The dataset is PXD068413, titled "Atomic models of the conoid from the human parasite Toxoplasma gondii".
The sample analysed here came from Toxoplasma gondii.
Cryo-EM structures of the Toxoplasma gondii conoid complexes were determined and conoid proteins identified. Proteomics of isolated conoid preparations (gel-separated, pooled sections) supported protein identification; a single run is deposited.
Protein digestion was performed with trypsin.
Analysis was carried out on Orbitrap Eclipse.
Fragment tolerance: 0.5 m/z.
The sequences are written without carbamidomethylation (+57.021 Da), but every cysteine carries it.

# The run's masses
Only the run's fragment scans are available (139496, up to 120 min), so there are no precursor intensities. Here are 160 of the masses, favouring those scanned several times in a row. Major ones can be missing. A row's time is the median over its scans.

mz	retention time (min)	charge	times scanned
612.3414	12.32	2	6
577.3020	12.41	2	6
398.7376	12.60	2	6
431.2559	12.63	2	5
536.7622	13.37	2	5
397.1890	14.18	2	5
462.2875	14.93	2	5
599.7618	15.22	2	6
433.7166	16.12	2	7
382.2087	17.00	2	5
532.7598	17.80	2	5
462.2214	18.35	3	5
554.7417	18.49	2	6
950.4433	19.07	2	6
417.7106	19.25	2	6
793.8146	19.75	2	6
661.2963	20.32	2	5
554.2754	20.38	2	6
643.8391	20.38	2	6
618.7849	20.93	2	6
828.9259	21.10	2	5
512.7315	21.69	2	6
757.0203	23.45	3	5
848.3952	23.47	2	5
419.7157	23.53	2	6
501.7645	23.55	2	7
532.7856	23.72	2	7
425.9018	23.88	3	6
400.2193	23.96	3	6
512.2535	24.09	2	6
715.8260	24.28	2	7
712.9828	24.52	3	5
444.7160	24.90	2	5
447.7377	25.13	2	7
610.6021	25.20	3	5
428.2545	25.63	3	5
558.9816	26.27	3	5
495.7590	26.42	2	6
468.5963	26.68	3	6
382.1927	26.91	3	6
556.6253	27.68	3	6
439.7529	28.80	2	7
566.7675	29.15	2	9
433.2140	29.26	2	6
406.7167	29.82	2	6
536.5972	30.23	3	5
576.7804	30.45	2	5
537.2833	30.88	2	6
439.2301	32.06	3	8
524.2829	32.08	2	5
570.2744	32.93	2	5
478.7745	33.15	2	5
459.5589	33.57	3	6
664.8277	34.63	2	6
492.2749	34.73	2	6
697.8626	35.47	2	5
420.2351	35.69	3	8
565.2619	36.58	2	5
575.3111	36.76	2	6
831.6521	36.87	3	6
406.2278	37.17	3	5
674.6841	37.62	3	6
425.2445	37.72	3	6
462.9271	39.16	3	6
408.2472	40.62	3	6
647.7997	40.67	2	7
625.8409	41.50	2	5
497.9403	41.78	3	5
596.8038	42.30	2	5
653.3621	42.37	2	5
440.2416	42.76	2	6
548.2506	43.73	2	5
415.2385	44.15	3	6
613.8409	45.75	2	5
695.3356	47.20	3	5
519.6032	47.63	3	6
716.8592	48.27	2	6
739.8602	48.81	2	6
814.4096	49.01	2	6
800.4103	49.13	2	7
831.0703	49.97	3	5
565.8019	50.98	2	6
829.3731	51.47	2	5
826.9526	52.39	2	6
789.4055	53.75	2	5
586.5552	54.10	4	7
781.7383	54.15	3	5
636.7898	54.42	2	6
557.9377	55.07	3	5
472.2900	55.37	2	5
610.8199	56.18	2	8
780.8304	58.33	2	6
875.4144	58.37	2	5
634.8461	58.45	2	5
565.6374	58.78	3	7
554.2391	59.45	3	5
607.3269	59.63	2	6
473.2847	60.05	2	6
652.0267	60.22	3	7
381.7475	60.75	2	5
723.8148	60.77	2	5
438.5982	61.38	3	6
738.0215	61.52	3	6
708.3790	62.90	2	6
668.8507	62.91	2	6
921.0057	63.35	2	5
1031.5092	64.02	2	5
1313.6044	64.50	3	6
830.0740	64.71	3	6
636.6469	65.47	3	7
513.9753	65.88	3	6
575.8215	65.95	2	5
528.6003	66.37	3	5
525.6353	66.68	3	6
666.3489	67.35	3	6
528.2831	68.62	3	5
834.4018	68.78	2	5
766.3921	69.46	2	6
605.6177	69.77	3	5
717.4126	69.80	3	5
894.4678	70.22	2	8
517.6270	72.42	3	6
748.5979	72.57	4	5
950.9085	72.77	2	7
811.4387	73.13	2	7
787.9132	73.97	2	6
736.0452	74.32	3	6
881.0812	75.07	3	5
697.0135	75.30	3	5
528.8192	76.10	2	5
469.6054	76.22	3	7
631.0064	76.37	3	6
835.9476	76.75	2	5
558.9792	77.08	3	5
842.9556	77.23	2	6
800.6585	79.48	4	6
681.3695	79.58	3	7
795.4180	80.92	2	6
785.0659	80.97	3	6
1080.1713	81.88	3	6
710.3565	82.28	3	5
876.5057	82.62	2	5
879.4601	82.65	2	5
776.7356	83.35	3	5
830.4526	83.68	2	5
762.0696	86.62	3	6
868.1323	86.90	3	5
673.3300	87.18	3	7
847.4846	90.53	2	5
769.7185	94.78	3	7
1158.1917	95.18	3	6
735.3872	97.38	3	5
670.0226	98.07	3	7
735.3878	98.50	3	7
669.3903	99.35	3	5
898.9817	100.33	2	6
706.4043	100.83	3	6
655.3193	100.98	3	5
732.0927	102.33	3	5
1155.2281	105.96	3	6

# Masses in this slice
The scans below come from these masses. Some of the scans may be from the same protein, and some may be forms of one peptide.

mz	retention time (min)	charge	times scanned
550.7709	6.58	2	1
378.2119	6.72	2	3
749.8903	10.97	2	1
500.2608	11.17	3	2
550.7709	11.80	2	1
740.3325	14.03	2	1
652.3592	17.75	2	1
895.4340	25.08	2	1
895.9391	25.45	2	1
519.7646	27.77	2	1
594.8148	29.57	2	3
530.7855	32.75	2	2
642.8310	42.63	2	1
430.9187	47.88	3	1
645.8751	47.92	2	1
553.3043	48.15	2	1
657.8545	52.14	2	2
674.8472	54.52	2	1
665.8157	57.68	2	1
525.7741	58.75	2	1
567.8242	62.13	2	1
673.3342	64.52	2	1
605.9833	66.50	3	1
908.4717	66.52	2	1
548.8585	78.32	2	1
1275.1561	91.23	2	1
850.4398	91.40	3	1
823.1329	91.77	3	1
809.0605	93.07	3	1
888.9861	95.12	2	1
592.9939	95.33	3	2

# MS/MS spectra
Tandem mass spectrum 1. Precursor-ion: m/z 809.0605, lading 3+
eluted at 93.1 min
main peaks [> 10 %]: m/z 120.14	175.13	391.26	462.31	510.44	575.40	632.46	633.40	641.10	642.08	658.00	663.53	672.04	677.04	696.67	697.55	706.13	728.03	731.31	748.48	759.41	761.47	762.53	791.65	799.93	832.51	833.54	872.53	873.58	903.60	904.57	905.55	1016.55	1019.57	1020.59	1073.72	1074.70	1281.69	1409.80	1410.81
Peak annotations: 175.13 is y1 +R | 391.26 is y3 +SE | 462.31 is y4 +A | 575.40 is y5 +L | 632.46 is y6 +G | 761.47 is y7 +E | 832.51 is y8 +A | 903.60 is y9 +A | 1016.55 is y10 +L | 1073.72 is y11 +G | 759.41 is b7 | 872.53 is b8 +L | 1019.57 is b9 +F | 510.44 is b9^2 | 1281.69 is b11 +FD | 677.04 is b12^2 +A | 1409.80 is b13 +G | 696.67 is b13-H2O^2 | 120.14 is immonium F | 633.40 is y6 M+1 | 762.53 is y7 M+1 | 833.54 is y8 M+1 | 873.58 is b8 M+1 | 904.57 is y9 M+1 | 1020.59 is b9 M+1 | 1074.70 is y11 M+1 | 1410.81 is b13 M+1
Peptide call: ERDAEASLFFDAGLAAEGLASER (confidence 0.99)

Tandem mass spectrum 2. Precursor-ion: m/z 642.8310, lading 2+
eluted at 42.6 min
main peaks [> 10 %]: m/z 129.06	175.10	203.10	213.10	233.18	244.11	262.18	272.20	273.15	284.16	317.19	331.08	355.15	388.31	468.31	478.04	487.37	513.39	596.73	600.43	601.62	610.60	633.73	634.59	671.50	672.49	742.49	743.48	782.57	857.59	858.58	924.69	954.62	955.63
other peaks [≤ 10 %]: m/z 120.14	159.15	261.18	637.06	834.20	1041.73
Peak annotations: 175.10 is y1 +R | 317.19 is y3 +AA | 388.31 is y4 +A | 487.37 is y5 +V | 600.43 is y6 +L | 671.50 is y7 +A | 742.49 is y8 +A | 857.59 is y9 +D | 954.62 is y10 +P | 478.04 is y10^2 | 1041.73 is y11 +S | 129.06 is b2 +AG | 244.11 is b3 +D | 331.08 is b4 +S | 633.73 is precursor-H2O^2 | 601.62 is y6 M+1 | 672.49 is y7 M+1 | 743.48 is y8 M+1 | 858.58 is y9 M+1 | 955.63 is y10 M+1
Peptide call: AGDSPDAALVAAAR (confidence 0.99)

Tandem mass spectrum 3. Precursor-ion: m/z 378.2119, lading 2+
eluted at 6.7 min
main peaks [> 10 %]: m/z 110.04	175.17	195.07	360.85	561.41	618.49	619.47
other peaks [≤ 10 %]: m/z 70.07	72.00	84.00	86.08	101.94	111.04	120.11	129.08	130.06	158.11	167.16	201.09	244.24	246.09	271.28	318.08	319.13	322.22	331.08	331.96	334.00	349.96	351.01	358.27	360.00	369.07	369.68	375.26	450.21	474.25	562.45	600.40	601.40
Peak annotations: 175.17 is y1 +R | 375.26 is y3 +SL | 474.25 is y4 +V | 561.41 is y5 +S | 618.49 is y6 +G | 195.07 is b2 +HG | 158.11 is y1-NH3 | 271.28 is y2-NH3 | 358.27 is y3-NH3 | 600.40 is y6-H2O | 450.21 is b5-H2O | 167.16 is a2 | 72.00 is immonium V | 86.08 is immonium L/I | 562.45 is y5 M+1 | 619.47 is y6 M+1
Peptide call: HGSVSLR (confidence 0.90)

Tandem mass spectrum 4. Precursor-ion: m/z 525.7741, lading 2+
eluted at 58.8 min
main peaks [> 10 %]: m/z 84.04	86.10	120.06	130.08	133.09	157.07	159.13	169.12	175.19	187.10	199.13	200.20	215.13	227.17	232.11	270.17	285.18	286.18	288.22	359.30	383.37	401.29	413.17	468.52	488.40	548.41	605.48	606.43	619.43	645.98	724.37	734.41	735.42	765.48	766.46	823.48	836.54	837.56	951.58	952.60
Peak annotations: 175.19 is y1 +R | 288.22 is y2 +I | 401.29 is y3 +L | 548.41 is y4 +F | 605.48 is y5 +G | 765.48 is y6 +C | 836.54 is y7 +A | 951.58 is y8 +D | 215.13 is b2 +VD | 286.18 is b3 +A | 157.07 is y1-H2O | 270.17 is y2-H2O | 187.10 is a2 | 383.37 is y3-H2O or y6^2 | 86.10 is immonium L/I | 120.06 is immonium F | 606.43 is y5 M+1 | 766.46 is y6 M+1 | 837.56 is y7 M+1 | 952.60 is y8 M+1
Peptide call: VDACGFLIR (confidence 0.99)

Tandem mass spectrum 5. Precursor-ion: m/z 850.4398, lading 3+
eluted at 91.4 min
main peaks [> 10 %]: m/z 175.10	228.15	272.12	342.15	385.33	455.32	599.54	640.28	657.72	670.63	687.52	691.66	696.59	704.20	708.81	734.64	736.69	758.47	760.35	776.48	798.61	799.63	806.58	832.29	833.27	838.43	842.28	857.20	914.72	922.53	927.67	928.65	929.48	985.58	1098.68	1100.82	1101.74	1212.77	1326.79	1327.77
Peak annotations: 175.10 is y1 +R | 272.12 is y2 +P | 385.33 is y3 +L | 599.54 is y5 +TL | 670.63 is y6 +A | 798.61 is y7 +Q | 927.67 is y8 +E | 1326.79 is y13 | 228.15 is b2 +QV | 922.53 is b9 | 928.65 is y8 M+1 | 1327.77 is y13 M+1
Peptide call: QVFGSQGAFTSLDGGGIEQATLLPR (confidence 0.90)

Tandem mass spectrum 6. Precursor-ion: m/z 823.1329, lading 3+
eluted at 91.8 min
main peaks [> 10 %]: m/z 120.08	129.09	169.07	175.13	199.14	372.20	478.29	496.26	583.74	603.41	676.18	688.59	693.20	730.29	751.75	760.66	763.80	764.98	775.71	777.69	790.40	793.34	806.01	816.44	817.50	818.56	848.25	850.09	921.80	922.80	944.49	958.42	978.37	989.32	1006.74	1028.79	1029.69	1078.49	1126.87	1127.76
Peak annotations: 175.13 is y1 +R | 583.74 is y10^2 | 848.25 is y16^2 | 921.80 is y17^2 +F | 978.37 is y18^2 +L | 1028.79 is y19^2 +T | 1078.49 is y20^2 +V | 1126.87 is y21^2 +P | 751.75 is y21^3 | 944.49 is b18^2 | 199.14 is b2-NH3 | 496.26 is b5-NH3 | 817.50 is precursor-H2O^3 | 120.08 is immonium F
Peptide call: QSPVTLFGSTLVAGPFRQPPIVR (confidence 0.90)

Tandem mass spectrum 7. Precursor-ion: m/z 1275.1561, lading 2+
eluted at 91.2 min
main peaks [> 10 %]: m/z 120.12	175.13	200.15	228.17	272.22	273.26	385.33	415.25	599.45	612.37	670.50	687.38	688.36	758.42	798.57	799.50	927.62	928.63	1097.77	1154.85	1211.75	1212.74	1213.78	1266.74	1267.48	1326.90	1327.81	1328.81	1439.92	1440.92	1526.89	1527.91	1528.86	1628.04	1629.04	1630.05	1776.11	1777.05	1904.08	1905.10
Same neutral mass as scan 5, in a different charge state and at about the same time. Recurring here: scan 5's y1, y2, y3, y5, y6, y7, y8 and y13.
Peak annotations: 175.13 is y1 +R | 272.22 is y2 +P | 385.33 is y3 +L | 599.45 is y5 +TL | 670.50 is y6 +A | 798.57 is y7 +Q | 927.62 is y8 +E | 1097.77 is y10 +GI | 1154.85 is y11 +G | 1211.75 is y12 +G | 1326.90 is y13 +D | 1439.92 is y14 +L | 1526.89 is y15 +S | 1628.04 is y16 +T | 228.17 is b2 +QV | 415.25 is b4-NH3 | 687.38 is b7-NH3 | 758.42 is b8-NH3 | 200.15 is a2 | 120.12 is immonium F | 688.36 is b7-NH3 M+1
Peptide call: QVFGSQGAFTSLDGGGIEQATLLPR (confidence 0.99)

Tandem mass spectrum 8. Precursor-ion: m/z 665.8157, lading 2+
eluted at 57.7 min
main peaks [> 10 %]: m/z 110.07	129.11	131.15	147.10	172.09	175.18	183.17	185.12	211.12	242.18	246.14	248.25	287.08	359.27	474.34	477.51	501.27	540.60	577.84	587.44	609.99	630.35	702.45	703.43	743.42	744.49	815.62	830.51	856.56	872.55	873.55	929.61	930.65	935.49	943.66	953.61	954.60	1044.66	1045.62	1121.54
Peak annotations: 175.18 is y1 +R | 246.14 is y2 +A | 359.27 is y3 +L | 474.34 is y4 +D | 587.44 is y5 +L | 702.45 is y6 +D | 815.62 is y7 +I | 872.55 is y8 +G | 929.61 is y9 +G | 1044.66 is y10 +D | 172.09 is b3 +GGG | 287.08 is b4 +D | 873.55 is y8 M+1 | 930.65 is y9 M+1 | 1045.62 is y10 M+1
Peptide call: GGGDDGGIDLDLAR (confidence 0.99)

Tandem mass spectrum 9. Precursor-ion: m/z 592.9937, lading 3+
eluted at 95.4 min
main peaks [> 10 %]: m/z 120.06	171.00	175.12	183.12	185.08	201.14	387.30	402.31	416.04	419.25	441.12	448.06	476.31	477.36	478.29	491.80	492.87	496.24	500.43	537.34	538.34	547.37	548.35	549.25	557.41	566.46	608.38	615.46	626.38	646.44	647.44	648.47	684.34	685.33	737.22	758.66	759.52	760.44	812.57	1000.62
Peak annotations: 175.12 is y1 +R | 419.25 is y3 +PF | 476.31 is y4 +G | 547.37 is y5 +A | 646.44 is y6 +V | 759.52 is y7 +L | 626.38 is b6 | 387.30 is b7^2 +F | 416.04 is b8^2 +G | 566.46 is b11^2 +STL | 402.31 is y3-NH3 | 496.24 is b5-NH3 | 608.38 is b6-H2O | 557.41 is b11-H2O^2 | 120.06 is immonium F | 477.36 is y4 M+1 | 548.35 is y5 M+1 | 647.44 is y6 M+1
Peptide call: QSPVTLFGSTLVAGPFR (confidence 0.90)

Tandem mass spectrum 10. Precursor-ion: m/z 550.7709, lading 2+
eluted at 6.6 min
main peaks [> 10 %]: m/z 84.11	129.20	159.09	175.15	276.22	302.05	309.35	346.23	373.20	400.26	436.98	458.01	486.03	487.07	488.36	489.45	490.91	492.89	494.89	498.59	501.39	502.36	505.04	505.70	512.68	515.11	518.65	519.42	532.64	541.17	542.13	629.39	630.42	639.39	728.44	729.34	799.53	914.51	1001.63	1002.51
Peak annotations: 175.15 is y1 +R | 276.22 is y2 +T | 629.39 is y5 +SHE | 728.44 is y6 +V | 799.53 is y7 +A | 400.26 is y7^2 | 914.51 is y8 +D | 458.01 is y8^2 | 1001.63 is y9 +S | 501.39 is y9^2 | 373.20 is b4 | 159.09 is a2 | 542.13 is precursor-H2O^2 | 630.42 is y5 M+1 | 729.34 is y6 M+1 | 1002.51 is y9 M+1
Peptide call: VSDAVSHETR (confidence 0.99)

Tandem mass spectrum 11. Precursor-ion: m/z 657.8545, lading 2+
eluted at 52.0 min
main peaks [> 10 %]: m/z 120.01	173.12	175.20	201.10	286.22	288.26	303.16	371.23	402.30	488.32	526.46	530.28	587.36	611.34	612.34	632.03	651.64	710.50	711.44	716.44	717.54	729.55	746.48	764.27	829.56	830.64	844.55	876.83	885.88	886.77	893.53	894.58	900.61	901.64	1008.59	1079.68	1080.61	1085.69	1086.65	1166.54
Peak annotations: 175.20 is y1 +R | 288.26 is y2 +L | 488.32 is y4 +AE | 587.36 is y5 +V | 716.44 is y6 +E | 829.56 is y7 +L | 900.61 is y8 +A | 1085.69 is y10 +GQ | 710.50 is b8-H2O | 717.54 is y6 M+1 | 830.64 is y7 M+1 | 901.64 is y8 M+1
Peptide call: ASAGQALEVAELR (confidence 0.99)

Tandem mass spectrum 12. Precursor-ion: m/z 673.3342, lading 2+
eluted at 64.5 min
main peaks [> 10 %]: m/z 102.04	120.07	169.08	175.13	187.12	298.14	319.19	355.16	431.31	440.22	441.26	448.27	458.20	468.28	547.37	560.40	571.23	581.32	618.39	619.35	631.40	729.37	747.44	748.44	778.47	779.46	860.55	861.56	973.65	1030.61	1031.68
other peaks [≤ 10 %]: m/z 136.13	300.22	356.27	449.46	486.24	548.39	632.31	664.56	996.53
Peak annotations: 175.13 is y1 +R | 319.19 is y3 +GS | 448.27 is y4 +E | 547.37 is y5 +V | 618.39 is y6 +A | 747.44 is y7 +E | 860.55 is y8 +L | 973.65 is y9 +L | 1030.61 is y10 +G | 187.12 is b2 +EG | 486.24 is b5 +EGL | 729.37 is y7-H2O | 169.08 is b2-H2O | 298.14 is b3-H2O | 355.16 is b4-H2O | 468.28 is b5-H2O | 581.32 is b6-H2O | 102.04 is a1 | 458.20 is a5 | 664.56 is precursor-H2O^2 | 356.27 is b4-H2O M+1 | 548.39 is y5 M+1 | 619.35 is y6 M+1 | 748.44 is y7 M+1 | 861.56 is y8 M+1 | 1031.68 is y10 M+1
Peptide call: EGEGLLEAVEGSR (confidence 0.99)

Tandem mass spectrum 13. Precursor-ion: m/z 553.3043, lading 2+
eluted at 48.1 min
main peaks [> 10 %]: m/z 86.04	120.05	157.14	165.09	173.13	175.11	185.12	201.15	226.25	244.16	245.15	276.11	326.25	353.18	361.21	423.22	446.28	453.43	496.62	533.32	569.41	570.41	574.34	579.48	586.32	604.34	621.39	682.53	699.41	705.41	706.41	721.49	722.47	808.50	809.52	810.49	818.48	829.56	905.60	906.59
Peak annotations: 175.11 is y1 +R | 446.28 is y4 +LSA | 574.34 is y5 +Q | 721.49 is y6 +F | 361.21 is y6^2 | 808.50 is y7 +S | 905.60 is y8 +P | 453.43 is y8^2 | 201.15 is b2 +LS | 157.14 is y1-H2O | 173.13 is a2 | 120.05 is immonium F | 722.47 is y6 M+1 | 809.52 is y7 M+1 | 906.59 is y8 M+1
Peptide call: LSPSFQLSAR (confidence 0.99)

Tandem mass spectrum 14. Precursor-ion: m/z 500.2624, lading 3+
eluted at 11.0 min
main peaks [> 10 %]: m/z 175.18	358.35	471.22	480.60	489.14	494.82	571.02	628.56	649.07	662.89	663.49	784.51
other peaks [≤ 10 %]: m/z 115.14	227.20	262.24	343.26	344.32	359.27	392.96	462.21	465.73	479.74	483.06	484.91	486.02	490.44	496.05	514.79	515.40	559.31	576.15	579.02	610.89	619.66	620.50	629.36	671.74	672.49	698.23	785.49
Peak annotations: 175.18 is y1 +R | 343.26 is y3 +PA | 784.51 is y7 | 392.96 is y7^2 | 571.02 is y10^2 +AER | 628.56 is y11^2 +D | 559.31 is b5 | 358.35 is b6^2 +R | 514.79 is b9^2 +PSE | 579.02 is b10^2 +K | 662.89 is b12^2 +PA | 227.20 is b2-NH3 | 471.22 is y4 or y8^2 | 785.49 is y7 M+1
Peptide call: SRDAERPSEKPAR (confidence 0.99)

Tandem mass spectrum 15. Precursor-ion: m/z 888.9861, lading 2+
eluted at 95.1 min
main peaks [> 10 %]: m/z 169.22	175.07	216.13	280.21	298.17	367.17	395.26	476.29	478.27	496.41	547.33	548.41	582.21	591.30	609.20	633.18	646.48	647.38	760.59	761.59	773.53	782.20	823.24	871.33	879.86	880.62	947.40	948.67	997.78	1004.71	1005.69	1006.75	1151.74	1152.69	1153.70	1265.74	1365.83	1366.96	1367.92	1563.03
The same neutral mass as scan 9, in a different charge state and at about the same time. Recurring here: that scan's y1, y4, y5 and y6.
Peak annotations: 175.07 is y1 +R | 476.29 is y4 +GPF | 547.33 is y5 +A | 646.48 is y6 +V | 1004.71 is y10 | 1151.74 is y11 +F | 633.18 is y12^2 +L | 1365.83 is y13 +T | 216.13 is b2 +QS | 773.53 is b7 | 395.26 is b4-NH3 | 496.41 is b5-NH3 | 879.86 is precursor-H2O^2 | 1005.69 is y10 M+1 | 1152.69 is y11 M+1
Peptide call: QSPVTLFGSTLVAGPFR (confidence 0.99)

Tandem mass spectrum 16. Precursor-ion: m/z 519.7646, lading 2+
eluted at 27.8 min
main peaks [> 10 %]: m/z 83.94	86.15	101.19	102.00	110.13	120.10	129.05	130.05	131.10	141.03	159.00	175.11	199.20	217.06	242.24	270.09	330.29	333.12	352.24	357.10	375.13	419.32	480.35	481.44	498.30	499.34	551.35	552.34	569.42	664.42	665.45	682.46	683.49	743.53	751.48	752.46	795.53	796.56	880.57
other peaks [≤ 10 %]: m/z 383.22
Peak annotations: 175.11 is y1 +R | 333.12 is y3 +AS | 480.35 is y4 +F | 551.35 is y5 +A | 664.42 is y6 +I | 751.48 is y7 +S | 880.57 is y8 +E | 159.00 is b2 +AS | 375.13 is b4 +ES | 141.03 is b2-H2O | 270.09 is b3-H2O | 357.10 is b4-H2O | 131.10 is a2 | 86.15 is immonium L/I | 120.10 is immonium F | 552.34 is y5 M+1 | 665.45 is y6 M+1 | 752.46 is y7 M+1
Peptide call: ASESIAFASR (confidence 0.99)

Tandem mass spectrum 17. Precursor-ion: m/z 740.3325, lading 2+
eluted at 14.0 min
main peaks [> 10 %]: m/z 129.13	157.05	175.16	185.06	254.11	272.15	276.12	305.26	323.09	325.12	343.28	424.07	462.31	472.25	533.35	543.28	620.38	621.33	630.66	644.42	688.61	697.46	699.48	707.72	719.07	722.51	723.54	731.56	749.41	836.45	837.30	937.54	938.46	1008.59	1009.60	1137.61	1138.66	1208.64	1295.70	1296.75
Peak annotations: 175.16 is y1 +R | 276.12 is y2 +T | 462.31 is y4 +GE | 533.35 is y5 +A | 620.38 is y6 +S | 749.41 is y7 +E | 836.45 is y8 +S | 937.54 is y9 +T | 1008.59 is y10 +A | 1137.61 is y11 +E | 1208.64 is y12 +A | 1295.70 is y13 +S | 185.06 is b2 +SP | 272.15 is b3 +S | 343.28 is b4 +A | 472.25 is b5 +E | 543.28 is b6 +A | 644.42 is b7 +T | 254.11 is b3-H2O | 325.12 is b4-H2O | 157.05 is a2 or y1-H2O | 731.56 is precursor-H2O^2 | 621.33 is y6 M+1 | 837.30 is y8 M+1 | 938.46 is y9 M+1 | 1009.60 is y10 M+1 | 1138.66 is y11 M+1 | 1296.75 is y13 M+1
Peptide call: SPSAEATSESAGETR (confidence 0.99)

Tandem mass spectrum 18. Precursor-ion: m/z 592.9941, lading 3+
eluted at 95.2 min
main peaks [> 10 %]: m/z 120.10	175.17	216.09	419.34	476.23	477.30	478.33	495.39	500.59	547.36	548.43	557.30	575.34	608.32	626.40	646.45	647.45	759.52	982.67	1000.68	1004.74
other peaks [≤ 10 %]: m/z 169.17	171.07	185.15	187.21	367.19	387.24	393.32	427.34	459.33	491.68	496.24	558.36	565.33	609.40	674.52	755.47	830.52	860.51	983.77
Same precursor as scan 9 and at about the same time. Shared peaks include scan 9's b6, b7^2, y1, y3, y4, y5, y6 and y7.
Peak annotations: 175.17 is y1 +R | 419.34 is y3 +PF | 476.23 is y4 +G | 547.36 is y5 +A | 646.45 is y6 +V | 759.52 is y7 +L | 860.51 is y8 +T | 1004.74 is y10 +GS | 216.09 is b2 +QS | 626.40 is b6 | 387.24 is b7^2 +F | 830.52 is b8 +G | 674.52 is y13-H2O^2 | 495.39 is b5-H2O | 608.32 is b6-H2O | 755.47 is b7-H2O | 557.30 is b11-H2O^2 | 459.33 is b9^2 or y4-NH3 | 120.10 is immonium F | 477.30 is y4 M+1 | 548.43 is y5 M+1 | 647.45 is y6 M+1
Peptide call: QSPVTLFGSTLVAGPFR (confidence 0.99)

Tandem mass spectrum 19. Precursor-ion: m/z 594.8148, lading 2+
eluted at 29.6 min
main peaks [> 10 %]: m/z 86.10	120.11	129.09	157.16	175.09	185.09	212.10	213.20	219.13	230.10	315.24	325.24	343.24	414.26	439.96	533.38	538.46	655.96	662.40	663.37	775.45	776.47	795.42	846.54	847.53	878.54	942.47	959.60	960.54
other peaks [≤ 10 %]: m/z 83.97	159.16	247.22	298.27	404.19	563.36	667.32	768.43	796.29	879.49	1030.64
Peak annotations: 175.09 is y1 +R | 404.19 is y3 +TQ | 533.38 is y4 +E | 662.40 is y5 +E | 775.45 is y6 +L | 846.54 is y7 +A | 959.60 is y8 +L | 1030.64 is y9 +A | 159.16 is b2 +AS | 230.10 is b3 +A | 343.24 is b4 +L | 414.26 is b5 +A | 157.16 is y1-H2O | 212.10 is b3-H2O | 325.24 is b4-H2O | 315.24 is a4 | 86.10 is immonium L/I | 663.37 is y5 M+1 | 776.47 is y6 M+1 | 847.53 is y7 M+1 | 960.54 is y8 M+1
Peptide call: ASALALEETQR (confidence 0.99)

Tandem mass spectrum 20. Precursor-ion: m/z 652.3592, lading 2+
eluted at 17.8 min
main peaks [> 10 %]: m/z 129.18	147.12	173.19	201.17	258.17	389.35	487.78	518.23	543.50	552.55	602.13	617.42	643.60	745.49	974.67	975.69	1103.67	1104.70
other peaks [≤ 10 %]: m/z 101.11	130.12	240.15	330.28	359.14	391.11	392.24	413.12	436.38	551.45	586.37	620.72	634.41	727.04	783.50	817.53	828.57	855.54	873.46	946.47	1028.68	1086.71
Peak annotations: 147.12 is y1 +K | 389.35 is y3 +LE | 518.23 is y4 +E | 617.42 is y5 +V | 745.49 is y6 +K | 873.46 is y7 +Q | 974.67 is y8 +T | 487.78 is y8^2 | 1103.67 is y9 +E | 552.55 is y9^2 | 602.13 is y10^2 +V | 201.17 is b2 +TV | 330.28 is b3 +E | 1028.68 is b9 | 129.18 is y1-H2O | 258.17 is y2-H2O | 855.54 is y7-H2O | 1086.71 is y9-NH3 | 543.50 is y9-H2O^2 | 413.12 is b4-H2O | 173.19 is a2 | 643.60 is precursor-H2O^2 | 975.69 is y8 M+1 | 1104.70 is y9 M+1
Peptide call: TVETQKVELEK (confidence 0.99)

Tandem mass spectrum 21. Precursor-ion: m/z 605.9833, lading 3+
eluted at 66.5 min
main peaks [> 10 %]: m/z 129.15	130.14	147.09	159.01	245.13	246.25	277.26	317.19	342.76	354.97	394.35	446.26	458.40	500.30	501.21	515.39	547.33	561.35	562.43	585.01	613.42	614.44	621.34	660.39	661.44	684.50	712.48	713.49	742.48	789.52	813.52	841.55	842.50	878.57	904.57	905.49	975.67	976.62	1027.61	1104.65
Peak annotations: 147.09 is y1 +K | 246.25 is y2 +V | 317.19 is y3 +A | 446.26 is y4 +E | 547.33 is y5 +T | 660.39 is y6 +L | 789.52 is y7 +E | 904.57 is y8 +D | 975.67 is y9 +A | 1104.65 is y10 +E | 500.30 is b4 | 613.42 is b5 +L | 712.48 is b6 +V | 841.55 is b7 +E | 1027.61 is b9 +AD | 129.15 is y1-H2O | 684.50 is a6 | 813.52 is a7 | 614.44 is b5 M+1 | 661.44 is y6 M+1 | 713.49 is b6 M+1 | 842.50 is b7 M+1 | 905.49 is y8 M+1 | 976.62 is y9 M+1
Peptide call: LRDDLVEADELTEAVK (confidence 0.99)

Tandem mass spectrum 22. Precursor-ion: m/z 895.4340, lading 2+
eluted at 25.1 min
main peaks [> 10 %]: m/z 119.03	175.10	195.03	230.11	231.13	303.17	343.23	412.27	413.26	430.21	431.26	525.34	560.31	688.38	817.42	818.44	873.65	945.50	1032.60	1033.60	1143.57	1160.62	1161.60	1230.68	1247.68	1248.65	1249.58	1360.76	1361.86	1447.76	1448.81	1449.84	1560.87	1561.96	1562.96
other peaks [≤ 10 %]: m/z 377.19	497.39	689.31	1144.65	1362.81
Peak annotations: 175.10 is y1 +R | 303.17 is y2 +Q | 431.26 is y3 +Q | 560.31 is y4 +E | 688.38 is y5 +Q | 817.42 is y6 +E | 945.50 is y7 +Q | 1032.60 is y8 +S | 1160.62 is y9 +Q | 1247.68 is y10 +S | 1360.76 is y11 +L | 1447.76 is y12 +S | 1560.87 is y13 +L | 230.11 is b2 +TQ | 343.23 is b3 +L | 430.21 is b4 +S | 1230.68 is b11 | 1143.57 is y9-NH3 | 412.27 is b4-H2O | 525.34 is b5-H2O | 689.31 is y5 M+1 | 818.44 is y6 M+1 | 1033.60 is y8 M+1 | 1144.65 is y9-NH3 M+1 | 1161.60 is y9 M+1 | 1248.65 is y10 M+1 | 1361.86 is y11 M+1 | 1448.81 is y12 M+1 | 1561.96 is y13 M+1
Peptide call: TQLSLSQSQEQEQQR (confidence 0.99)

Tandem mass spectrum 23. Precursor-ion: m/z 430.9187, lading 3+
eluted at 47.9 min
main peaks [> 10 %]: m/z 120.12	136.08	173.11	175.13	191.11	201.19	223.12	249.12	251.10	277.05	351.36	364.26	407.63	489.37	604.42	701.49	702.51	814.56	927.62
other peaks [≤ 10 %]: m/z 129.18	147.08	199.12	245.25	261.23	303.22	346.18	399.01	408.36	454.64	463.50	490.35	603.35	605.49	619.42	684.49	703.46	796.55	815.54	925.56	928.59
Peak annotations: 175.13 is y1 +R | 489.37 is y4 +SVK | 245.25 is y4^2 | 604.42 is y5 +D | 701.49 is y6 +P | 351.36 is y6^2 | 814.56 is y7 +L | 407.63 is y7^2 | 927.62 is y8 +L | 201.19 is b2 +LS | 364.26 is b3 +Y | 684.49 is y6-NH3 | 796.55 is y7-H2O | 399.01 is y7-H2O^2 | 346.18 is b3-H2O | 173.11 is a2 | 136.08 is immonium Y | 490.35 is y4 M+1 | 702.51 is y6 M+1 | 815.54 is y7 M+1 | 928.59 is y8 M+1
Peptide call: LSYLLPDSVKR (confidence 0.99)

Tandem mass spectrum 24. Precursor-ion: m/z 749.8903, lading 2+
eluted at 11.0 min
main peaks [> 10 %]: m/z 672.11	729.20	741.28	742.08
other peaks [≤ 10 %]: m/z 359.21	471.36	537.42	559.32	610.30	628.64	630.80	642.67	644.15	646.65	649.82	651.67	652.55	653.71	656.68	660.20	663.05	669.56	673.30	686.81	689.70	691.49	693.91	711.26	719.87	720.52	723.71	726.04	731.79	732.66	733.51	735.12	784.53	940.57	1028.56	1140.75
Same neutral mass as scan 14, in a different charge state and at about the same time. The peaks in common include scan 14's b5, b12^2 and y11^2.
Peak annotations: 471.36 is y4 | 1140.75 is y10 | 628.64 is y11^2 +D | 359.21 is b3 +SRD | 559.32 is b5 +AE | 1028.56 is b9 | 663.05 is b12^2 +KPA | 741.28 is precursor-H2O^2
Peptide call: SRDAERPSEKPAR (confidence 0.99)

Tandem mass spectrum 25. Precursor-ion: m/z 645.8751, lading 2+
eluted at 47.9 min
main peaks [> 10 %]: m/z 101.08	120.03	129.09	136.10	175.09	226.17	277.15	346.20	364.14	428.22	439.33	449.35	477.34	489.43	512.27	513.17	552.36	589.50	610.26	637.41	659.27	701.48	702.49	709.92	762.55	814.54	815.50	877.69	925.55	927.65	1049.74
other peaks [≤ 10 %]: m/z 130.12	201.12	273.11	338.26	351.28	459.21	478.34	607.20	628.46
The same neutral mass as scan 23, in a different charge state and at about the same time. The peaks in common include that scan's b2, b3, y1, y4, y6, y6^2, y7 and y8.
Peak annotations: 175.09 is y1 +R | 489.43 is y4 +SVK | 701.48 is y6 +PD | 351.28 is y6^2 | 814.54 is y7 +L | 927.65 is y8 +L | 589.50 is y10^2 +SY | 201.12 is b2 +LS | 364.14 is b3 +Y | 477.34 is b4 +L | 346.20 is b3-H2O | 449.35 is a4 | 136.10 is immonium Y | 702.49 is y6 M+1 | 815.50 is y7 M+1
Peptide call: LSYLLPDSVKR (confidence 0.99)

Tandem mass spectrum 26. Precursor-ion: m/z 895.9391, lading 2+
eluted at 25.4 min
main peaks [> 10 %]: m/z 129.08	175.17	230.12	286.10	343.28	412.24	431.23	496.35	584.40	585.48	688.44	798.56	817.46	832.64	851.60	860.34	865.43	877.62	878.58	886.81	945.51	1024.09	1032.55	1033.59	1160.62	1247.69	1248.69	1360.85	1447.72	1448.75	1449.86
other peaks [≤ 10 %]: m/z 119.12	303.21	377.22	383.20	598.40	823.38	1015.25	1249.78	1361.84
Peak annotations: 175.17 is y1 +R | 303.21 is y2 +Q | 431.23 is y3 +Q | 688.44 is y5 +QE | 817.46 is y6 +E | 945.51 is y7 +Q | 1032.55 is y8 +S | 1160.62 is y9 +Q | 1247.69 is y10 +S | 1360.85 is y11 +L | 1447.72 is y12 +S | 230.12 is b2 +TQ | 343.28 is b3 +L | 412.24 is b4-H2O | 886.81 is precursor-H2O^2 | 1033.59 is y8 M+1 | 1248.69 is y10 M+1 | 1361.84 is y11 M+1 | 1448.75 is y12 M+1
Peptide call: TQLSLSQSQEQEQQR via the M+1 peak (confidence 0.99)

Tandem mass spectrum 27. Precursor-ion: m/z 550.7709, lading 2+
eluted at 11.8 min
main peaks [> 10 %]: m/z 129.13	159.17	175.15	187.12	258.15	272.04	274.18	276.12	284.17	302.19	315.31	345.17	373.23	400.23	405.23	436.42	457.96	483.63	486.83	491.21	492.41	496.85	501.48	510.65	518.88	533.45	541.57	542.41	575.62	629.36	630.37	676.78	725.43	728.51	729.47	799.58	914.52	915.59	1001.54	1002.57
Same precursor as scan 10, but 5 min later. Recurring here: that scan's y5, y6, y7, y7^2, y8, y8^2, y9 and y9^2.
Peak annotations: 175.15 is y1 +R | 276.12 is y2 +T | 405.23 is y3 +E | 629.36 is y5 +SH | 315.31 is y5^2 | 728.51 is y6 +V | 799.58 is y7 +A | 400.23 is y7^2 | 914.52 is y8 +D | 457.96 is y8^2 | 1001.54 is y9 +S | 501.48 is y9^2 | 187.12 is b2 +VS | 302.19 is b3 +D | 373.23 is b4 +A | 258.15 is y2-H2O | 492.41 is y9-H2O^2 | 284.17 is b3-H2O | 159.17 is a2 | 274.18 is a3 | 345.17 is a4 | 541.57 is precursor-H2O^2 | 630.37 is y5 M+1 | 729.47 is y6 M+1 | 915.59 is y8 M+1 | 1002.57 is y9 M+1
Peptide call: VSDAVSHETR (confidence 0.99)

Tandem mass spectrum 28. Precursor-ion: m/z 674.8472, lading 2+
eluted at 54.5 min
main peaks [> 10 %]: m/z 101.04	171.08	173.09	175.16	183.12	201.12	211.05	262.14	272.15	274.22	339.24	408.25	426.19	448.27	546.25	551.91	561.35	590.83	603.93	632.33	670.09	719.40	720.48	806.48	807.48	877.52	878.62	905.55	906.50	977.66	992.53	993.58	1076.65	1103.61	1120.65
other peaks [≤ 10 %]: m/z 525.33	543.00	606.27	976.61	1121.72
Peak annotations: 175.16 is y1 +R | 262.14 is y2 +S | 448.27 is y3 +W | 561.35 is y4 +L | 632.33 is y5 +A | 719.40 is y6 +S | 806.48 is y7 +S | 905.55 is y8 +V | 992.53 is y9 +S | 1120.65 is y10 +Q | 1103.61 is y10-NH3 | 211.05 is b2-H2O | 339.24 is b3-H2O | 426.19 is b4-H2O | 525.33 is b5-H2O | 201.12 is a2 | 720.48 is y6 M+1 | 807.48 is y7 M+1 | 906.50 is y8 M+1 | 993.58 is y9 M+1 | 1121.72 is y10 M+1
Peptide call: EVQSVSSALWSR (confidence 0.99)

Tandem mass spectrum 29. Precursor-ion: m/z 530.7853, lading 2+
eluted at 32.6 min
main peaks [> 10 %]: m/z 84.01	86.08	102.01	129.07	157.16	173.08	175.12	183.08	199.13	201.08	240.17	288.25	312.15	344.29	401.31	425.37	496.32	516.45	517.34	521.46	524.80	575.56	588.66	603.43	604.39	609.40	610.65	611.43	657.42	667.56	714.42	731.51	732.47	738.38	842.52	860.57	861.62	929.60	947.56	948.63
Peak annotations: 175.12 is y1 +R | 288.25 is y2 +L | 401.31 is y3 +L | 516.45 is y4 +D | 603.43 is y5 +S | 731.51 is y6 +Q | 860.57 is y7 +E | 947.56 is y8 +S | 201.08 is b2 +LS | 157.16 is y1-H2O | 714.42 is y6-NH3 | 842.52 is y7-H2O | 312.15 is b3-H2O | 173.08 is a2 | 604.39 is y5 M+1 | 732.47 is y6 M+1 | 861.62 is y7 M+1 | 948.63 is y8 M+1
Peptide call: LSEQSDLLR (confidence 0.99)

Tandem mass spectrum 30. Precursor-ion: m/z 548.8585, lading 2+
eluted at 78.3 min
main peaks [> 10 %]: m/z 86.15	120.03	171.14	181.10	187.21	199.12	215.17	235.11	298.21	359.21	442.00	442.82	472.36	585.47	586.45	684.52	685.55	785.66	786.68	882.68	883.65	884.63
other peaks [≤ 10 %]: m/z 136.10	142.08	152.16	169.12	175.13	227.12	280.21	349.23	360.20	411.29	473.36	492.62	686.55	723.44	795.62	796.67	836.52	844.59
Peak annotations: 175.13 is y1 +R | 359.21 is y3 +AL | 472.36 is y4 +L | 585.47 is y5 +L | 684.52 is y6 +V | 785.66 is y7 +T | 882.68 is y8 +P | 442.00 is y8^2 | 492.62 is y9^2 +T | 215.17 is b2 +LT | 187.21 is a2 | 473.36 is y4 M+1 | 586.45 is y5 M+1 | 685.55 is y6 M+1 | 786.68 is y7 M+1 | 883.65 is y8 M+1
Peptide call: LTPTVLLALR (confidence 0.99)

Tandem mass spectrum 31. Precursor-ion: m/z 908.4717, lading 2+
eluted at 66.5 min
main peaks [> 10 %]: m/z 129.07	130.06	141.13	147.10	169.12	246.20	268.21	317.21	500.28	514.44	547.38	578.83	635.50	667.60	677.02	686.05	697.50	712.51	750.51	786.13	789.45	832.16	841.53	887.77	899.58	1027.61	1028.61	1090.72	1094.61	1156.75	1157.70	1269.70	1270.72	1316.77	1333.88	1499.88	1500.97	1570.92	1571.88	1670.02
The same neutral mass as scan 21, at another charge and at about the same time. Recurring here: that scan's b6, b7, b9, y1, y2, y3, y5 and y7.
Peak annotations: 147.10 is y1 +K | 246.20 is y2 +V | 317.21 is y3 +A | 547.38 is y5 +TE | 789.45 is y7 +EL | 1316.77 is y12 | 500.28 is b4 | 712.51 is b6 +LV | 841.53 is b7 +E | 1027.61 is b9 +AD | 514.44 is b9^2 | 1156.75 is b10 +E | 578.83 is b10^2 | 1269.70 is b11 +L | 635.50 is b11^2 | 686.05 is b12^2 +T | 1499.88 is b13 +E | 750.51 is b13^2 | 1570.92 is b14 +A | 786.13 is b14^2 | 1670.02 is b15 +V | 129.07 is y1-H2O | 899.58 is precursor-H2O^2 | 1028.61 is b9 M+1 | 1157.70 is b10 M+1 | 1270.72 is b11 M+1 | 1500.97 is b13 M+1 | 1571.88 is b14 M+1
Peptide call: LRDDLVEADELTEAVK (confidence 0.99)

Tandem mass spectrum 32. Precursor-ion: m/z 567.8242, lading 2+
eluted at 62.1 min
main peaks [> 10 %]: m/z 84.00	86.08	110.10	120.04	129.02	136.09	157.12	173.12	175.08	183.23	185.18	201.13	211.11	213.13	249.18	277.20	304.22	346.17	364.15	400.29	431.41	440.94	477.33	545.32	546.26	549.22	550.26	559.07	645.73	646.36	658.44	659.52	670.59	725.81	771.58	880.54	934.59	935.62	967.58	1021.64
Against scan 23, this peptide measures about 156.10 Da lighter. Shared peaks include scan 23's b2 and b3. Moved by the same mass: that scan's y6 to 545.32 (y5 here), y7 to 658.44 (y6 here), y8 to 771.58 (y7 here).
Peak annotations: 545.32 is y5 | 658.44 is y6 +L | 771.58 is y7 +L | 934.59 is y8 +Y | 1021.64 is y9 +S | 201.13 is b2 +LS | 364.15 is b3 +Y | 477.33 is b4 +L | 183.23 is b2-H2O | 346.17 is b3-H2O | 173.12 is a2 | 559.07 is precursor-H2O^2 | 136.09 is immonium Y | 546.26 is y5 M+1 | 659.52 is y6 M+1 | 935.62 is y8 M+1
Peptide call: LSYLLPDSVK (confidence 0.95)

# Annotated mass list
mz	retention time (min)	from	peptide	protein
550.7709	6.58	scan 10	VSDAVSHETR	Uncharacterized protein (A0A7J6K529)
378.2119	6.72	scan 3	HGSVSLR	Uncharacterized protein (A0A7J6K529)
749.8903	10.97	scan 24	SRDAERPSEKPAR	Uncharacterized protein (A0A7J6K529)
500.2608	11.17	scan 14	SRDAERPSEKPAR	Uncharacterized protein (A0A7J6K529)
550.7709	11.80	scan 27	VSDAVSHETR	Uncharacterized protein (A0A7J6K529)
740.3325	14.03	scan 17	SPSAEATSESAGETR	Uncharacterized protein (A0A7J6K529)
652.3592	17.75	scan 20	TVETQKVELEK	Uncharacterized protein (A0A7J6K529)
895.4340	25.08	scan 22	TQLSLSQSQEQEQQR	Uncharacterized protein (A0A7J6K529)
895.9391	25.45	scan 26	TQLSLSQSQEQEQQR via the M+1 peak	Uncharacterized protein (A0A7J6K529)
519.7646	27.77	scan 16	ASESIAFASR	Uncharacterized protein (A0A7J6K529)
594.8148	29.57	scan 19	ASALALEETQR	Uncharacterized protein (A0A7J6K529)
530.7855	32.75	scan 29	LSEQSDLLR	Uncharacterized protein (A0A7J6K529)
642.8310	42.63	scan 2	AGDSPDAALVAAAR	Uncharacterized protein (A0A7J6K529)
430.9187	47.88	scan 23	LSYLLPDSVKR	Uncharacterized protein (A0A7J6K529)
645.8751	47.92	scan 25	LSYLLPDSVKR	Uncharacterized protein (A0A7J6K529)
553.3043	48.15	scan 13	LSPSFQLSAR	Uncharacterized protein (A0A7J6K529)
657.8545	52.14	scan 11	ASAGQALEVAELR	Uncharacterized protein (A0A7J6K529)
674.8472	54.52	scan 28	EVQSVSSALWSR	Uncharacterized protein (A0A7J6K529)
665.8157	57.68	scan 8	GGGDDGGIDLDLAR	Uncharacterized protein (A0A7J6K529)
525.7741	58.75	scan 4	VDACGFLIR	Uncharacterized protein (A0A7J6K529)
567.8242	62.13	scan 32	LSYLLPDSVK	Uncharacterized protein (A0A7J6K529)
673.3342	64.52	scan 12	EGEGLLEAVEGSR	Uncharacterized protein (A0A7J6K529)
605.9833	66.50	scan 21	LRDDLVEADELTEAVK	Uncharacterized protein (A0A7J6K529)
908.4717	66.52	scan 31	LRDDLVEADELTEAVK	Uncharacterized protein (A0A7J6K529)
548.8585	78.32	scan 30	LTPTVLLALR	Uncharacterized protein (A0A7J6K529)
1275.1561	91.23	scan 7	QVFGSQGAFTSLDGGGIEQATLLPR	Uncharacterized protein (A0A7J6K529)
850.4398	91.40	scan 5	QVFGSQGAFTSLDGGGIEQATLLPR	Uncharacterized protein (A0A7J6K529)
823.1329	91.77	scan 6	QSPVTLFGSTLVAGPFRQPPIVR	Uncharacterized protein (A0A7J6K529)
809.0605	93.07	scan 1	ERDAEASLFFDAGLAAEGLASER	Uncharacterized protein (A0A7J6K529)
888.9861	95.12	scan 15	QSPVTLFGSTLVAGPFR	Uncharacterized protein (A0A7J6K529)
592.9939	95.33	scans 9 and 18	QSPVTLFGSTLVAGPFR	Uncharacterized protein (A0A7J6K529)

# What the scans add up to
- Scans 1, 2, 3, 4, 5, 6, 7, 8, 9, 10, 11, 12, 13, 14, 15, 16, 17, 18, 19, 20, 21, 22, 23, 24, 25, 26, 27, 28, 29, 30, 31 and 32: 24 peptides of Uncharacterized protein (TGRH88_079600, A0A7J6K529). These scans cover residues 10-23, 95-104, 133-142, 316-328, 548-554, 593-615, 773-783, 812-822, 827-835, 851-881, 895-907, 948-957, 969-977, 1027-1041, 1072-1081, 1089-1100, 1202-1215, 1252-1264 and 1268-1326 of its 1610 residues.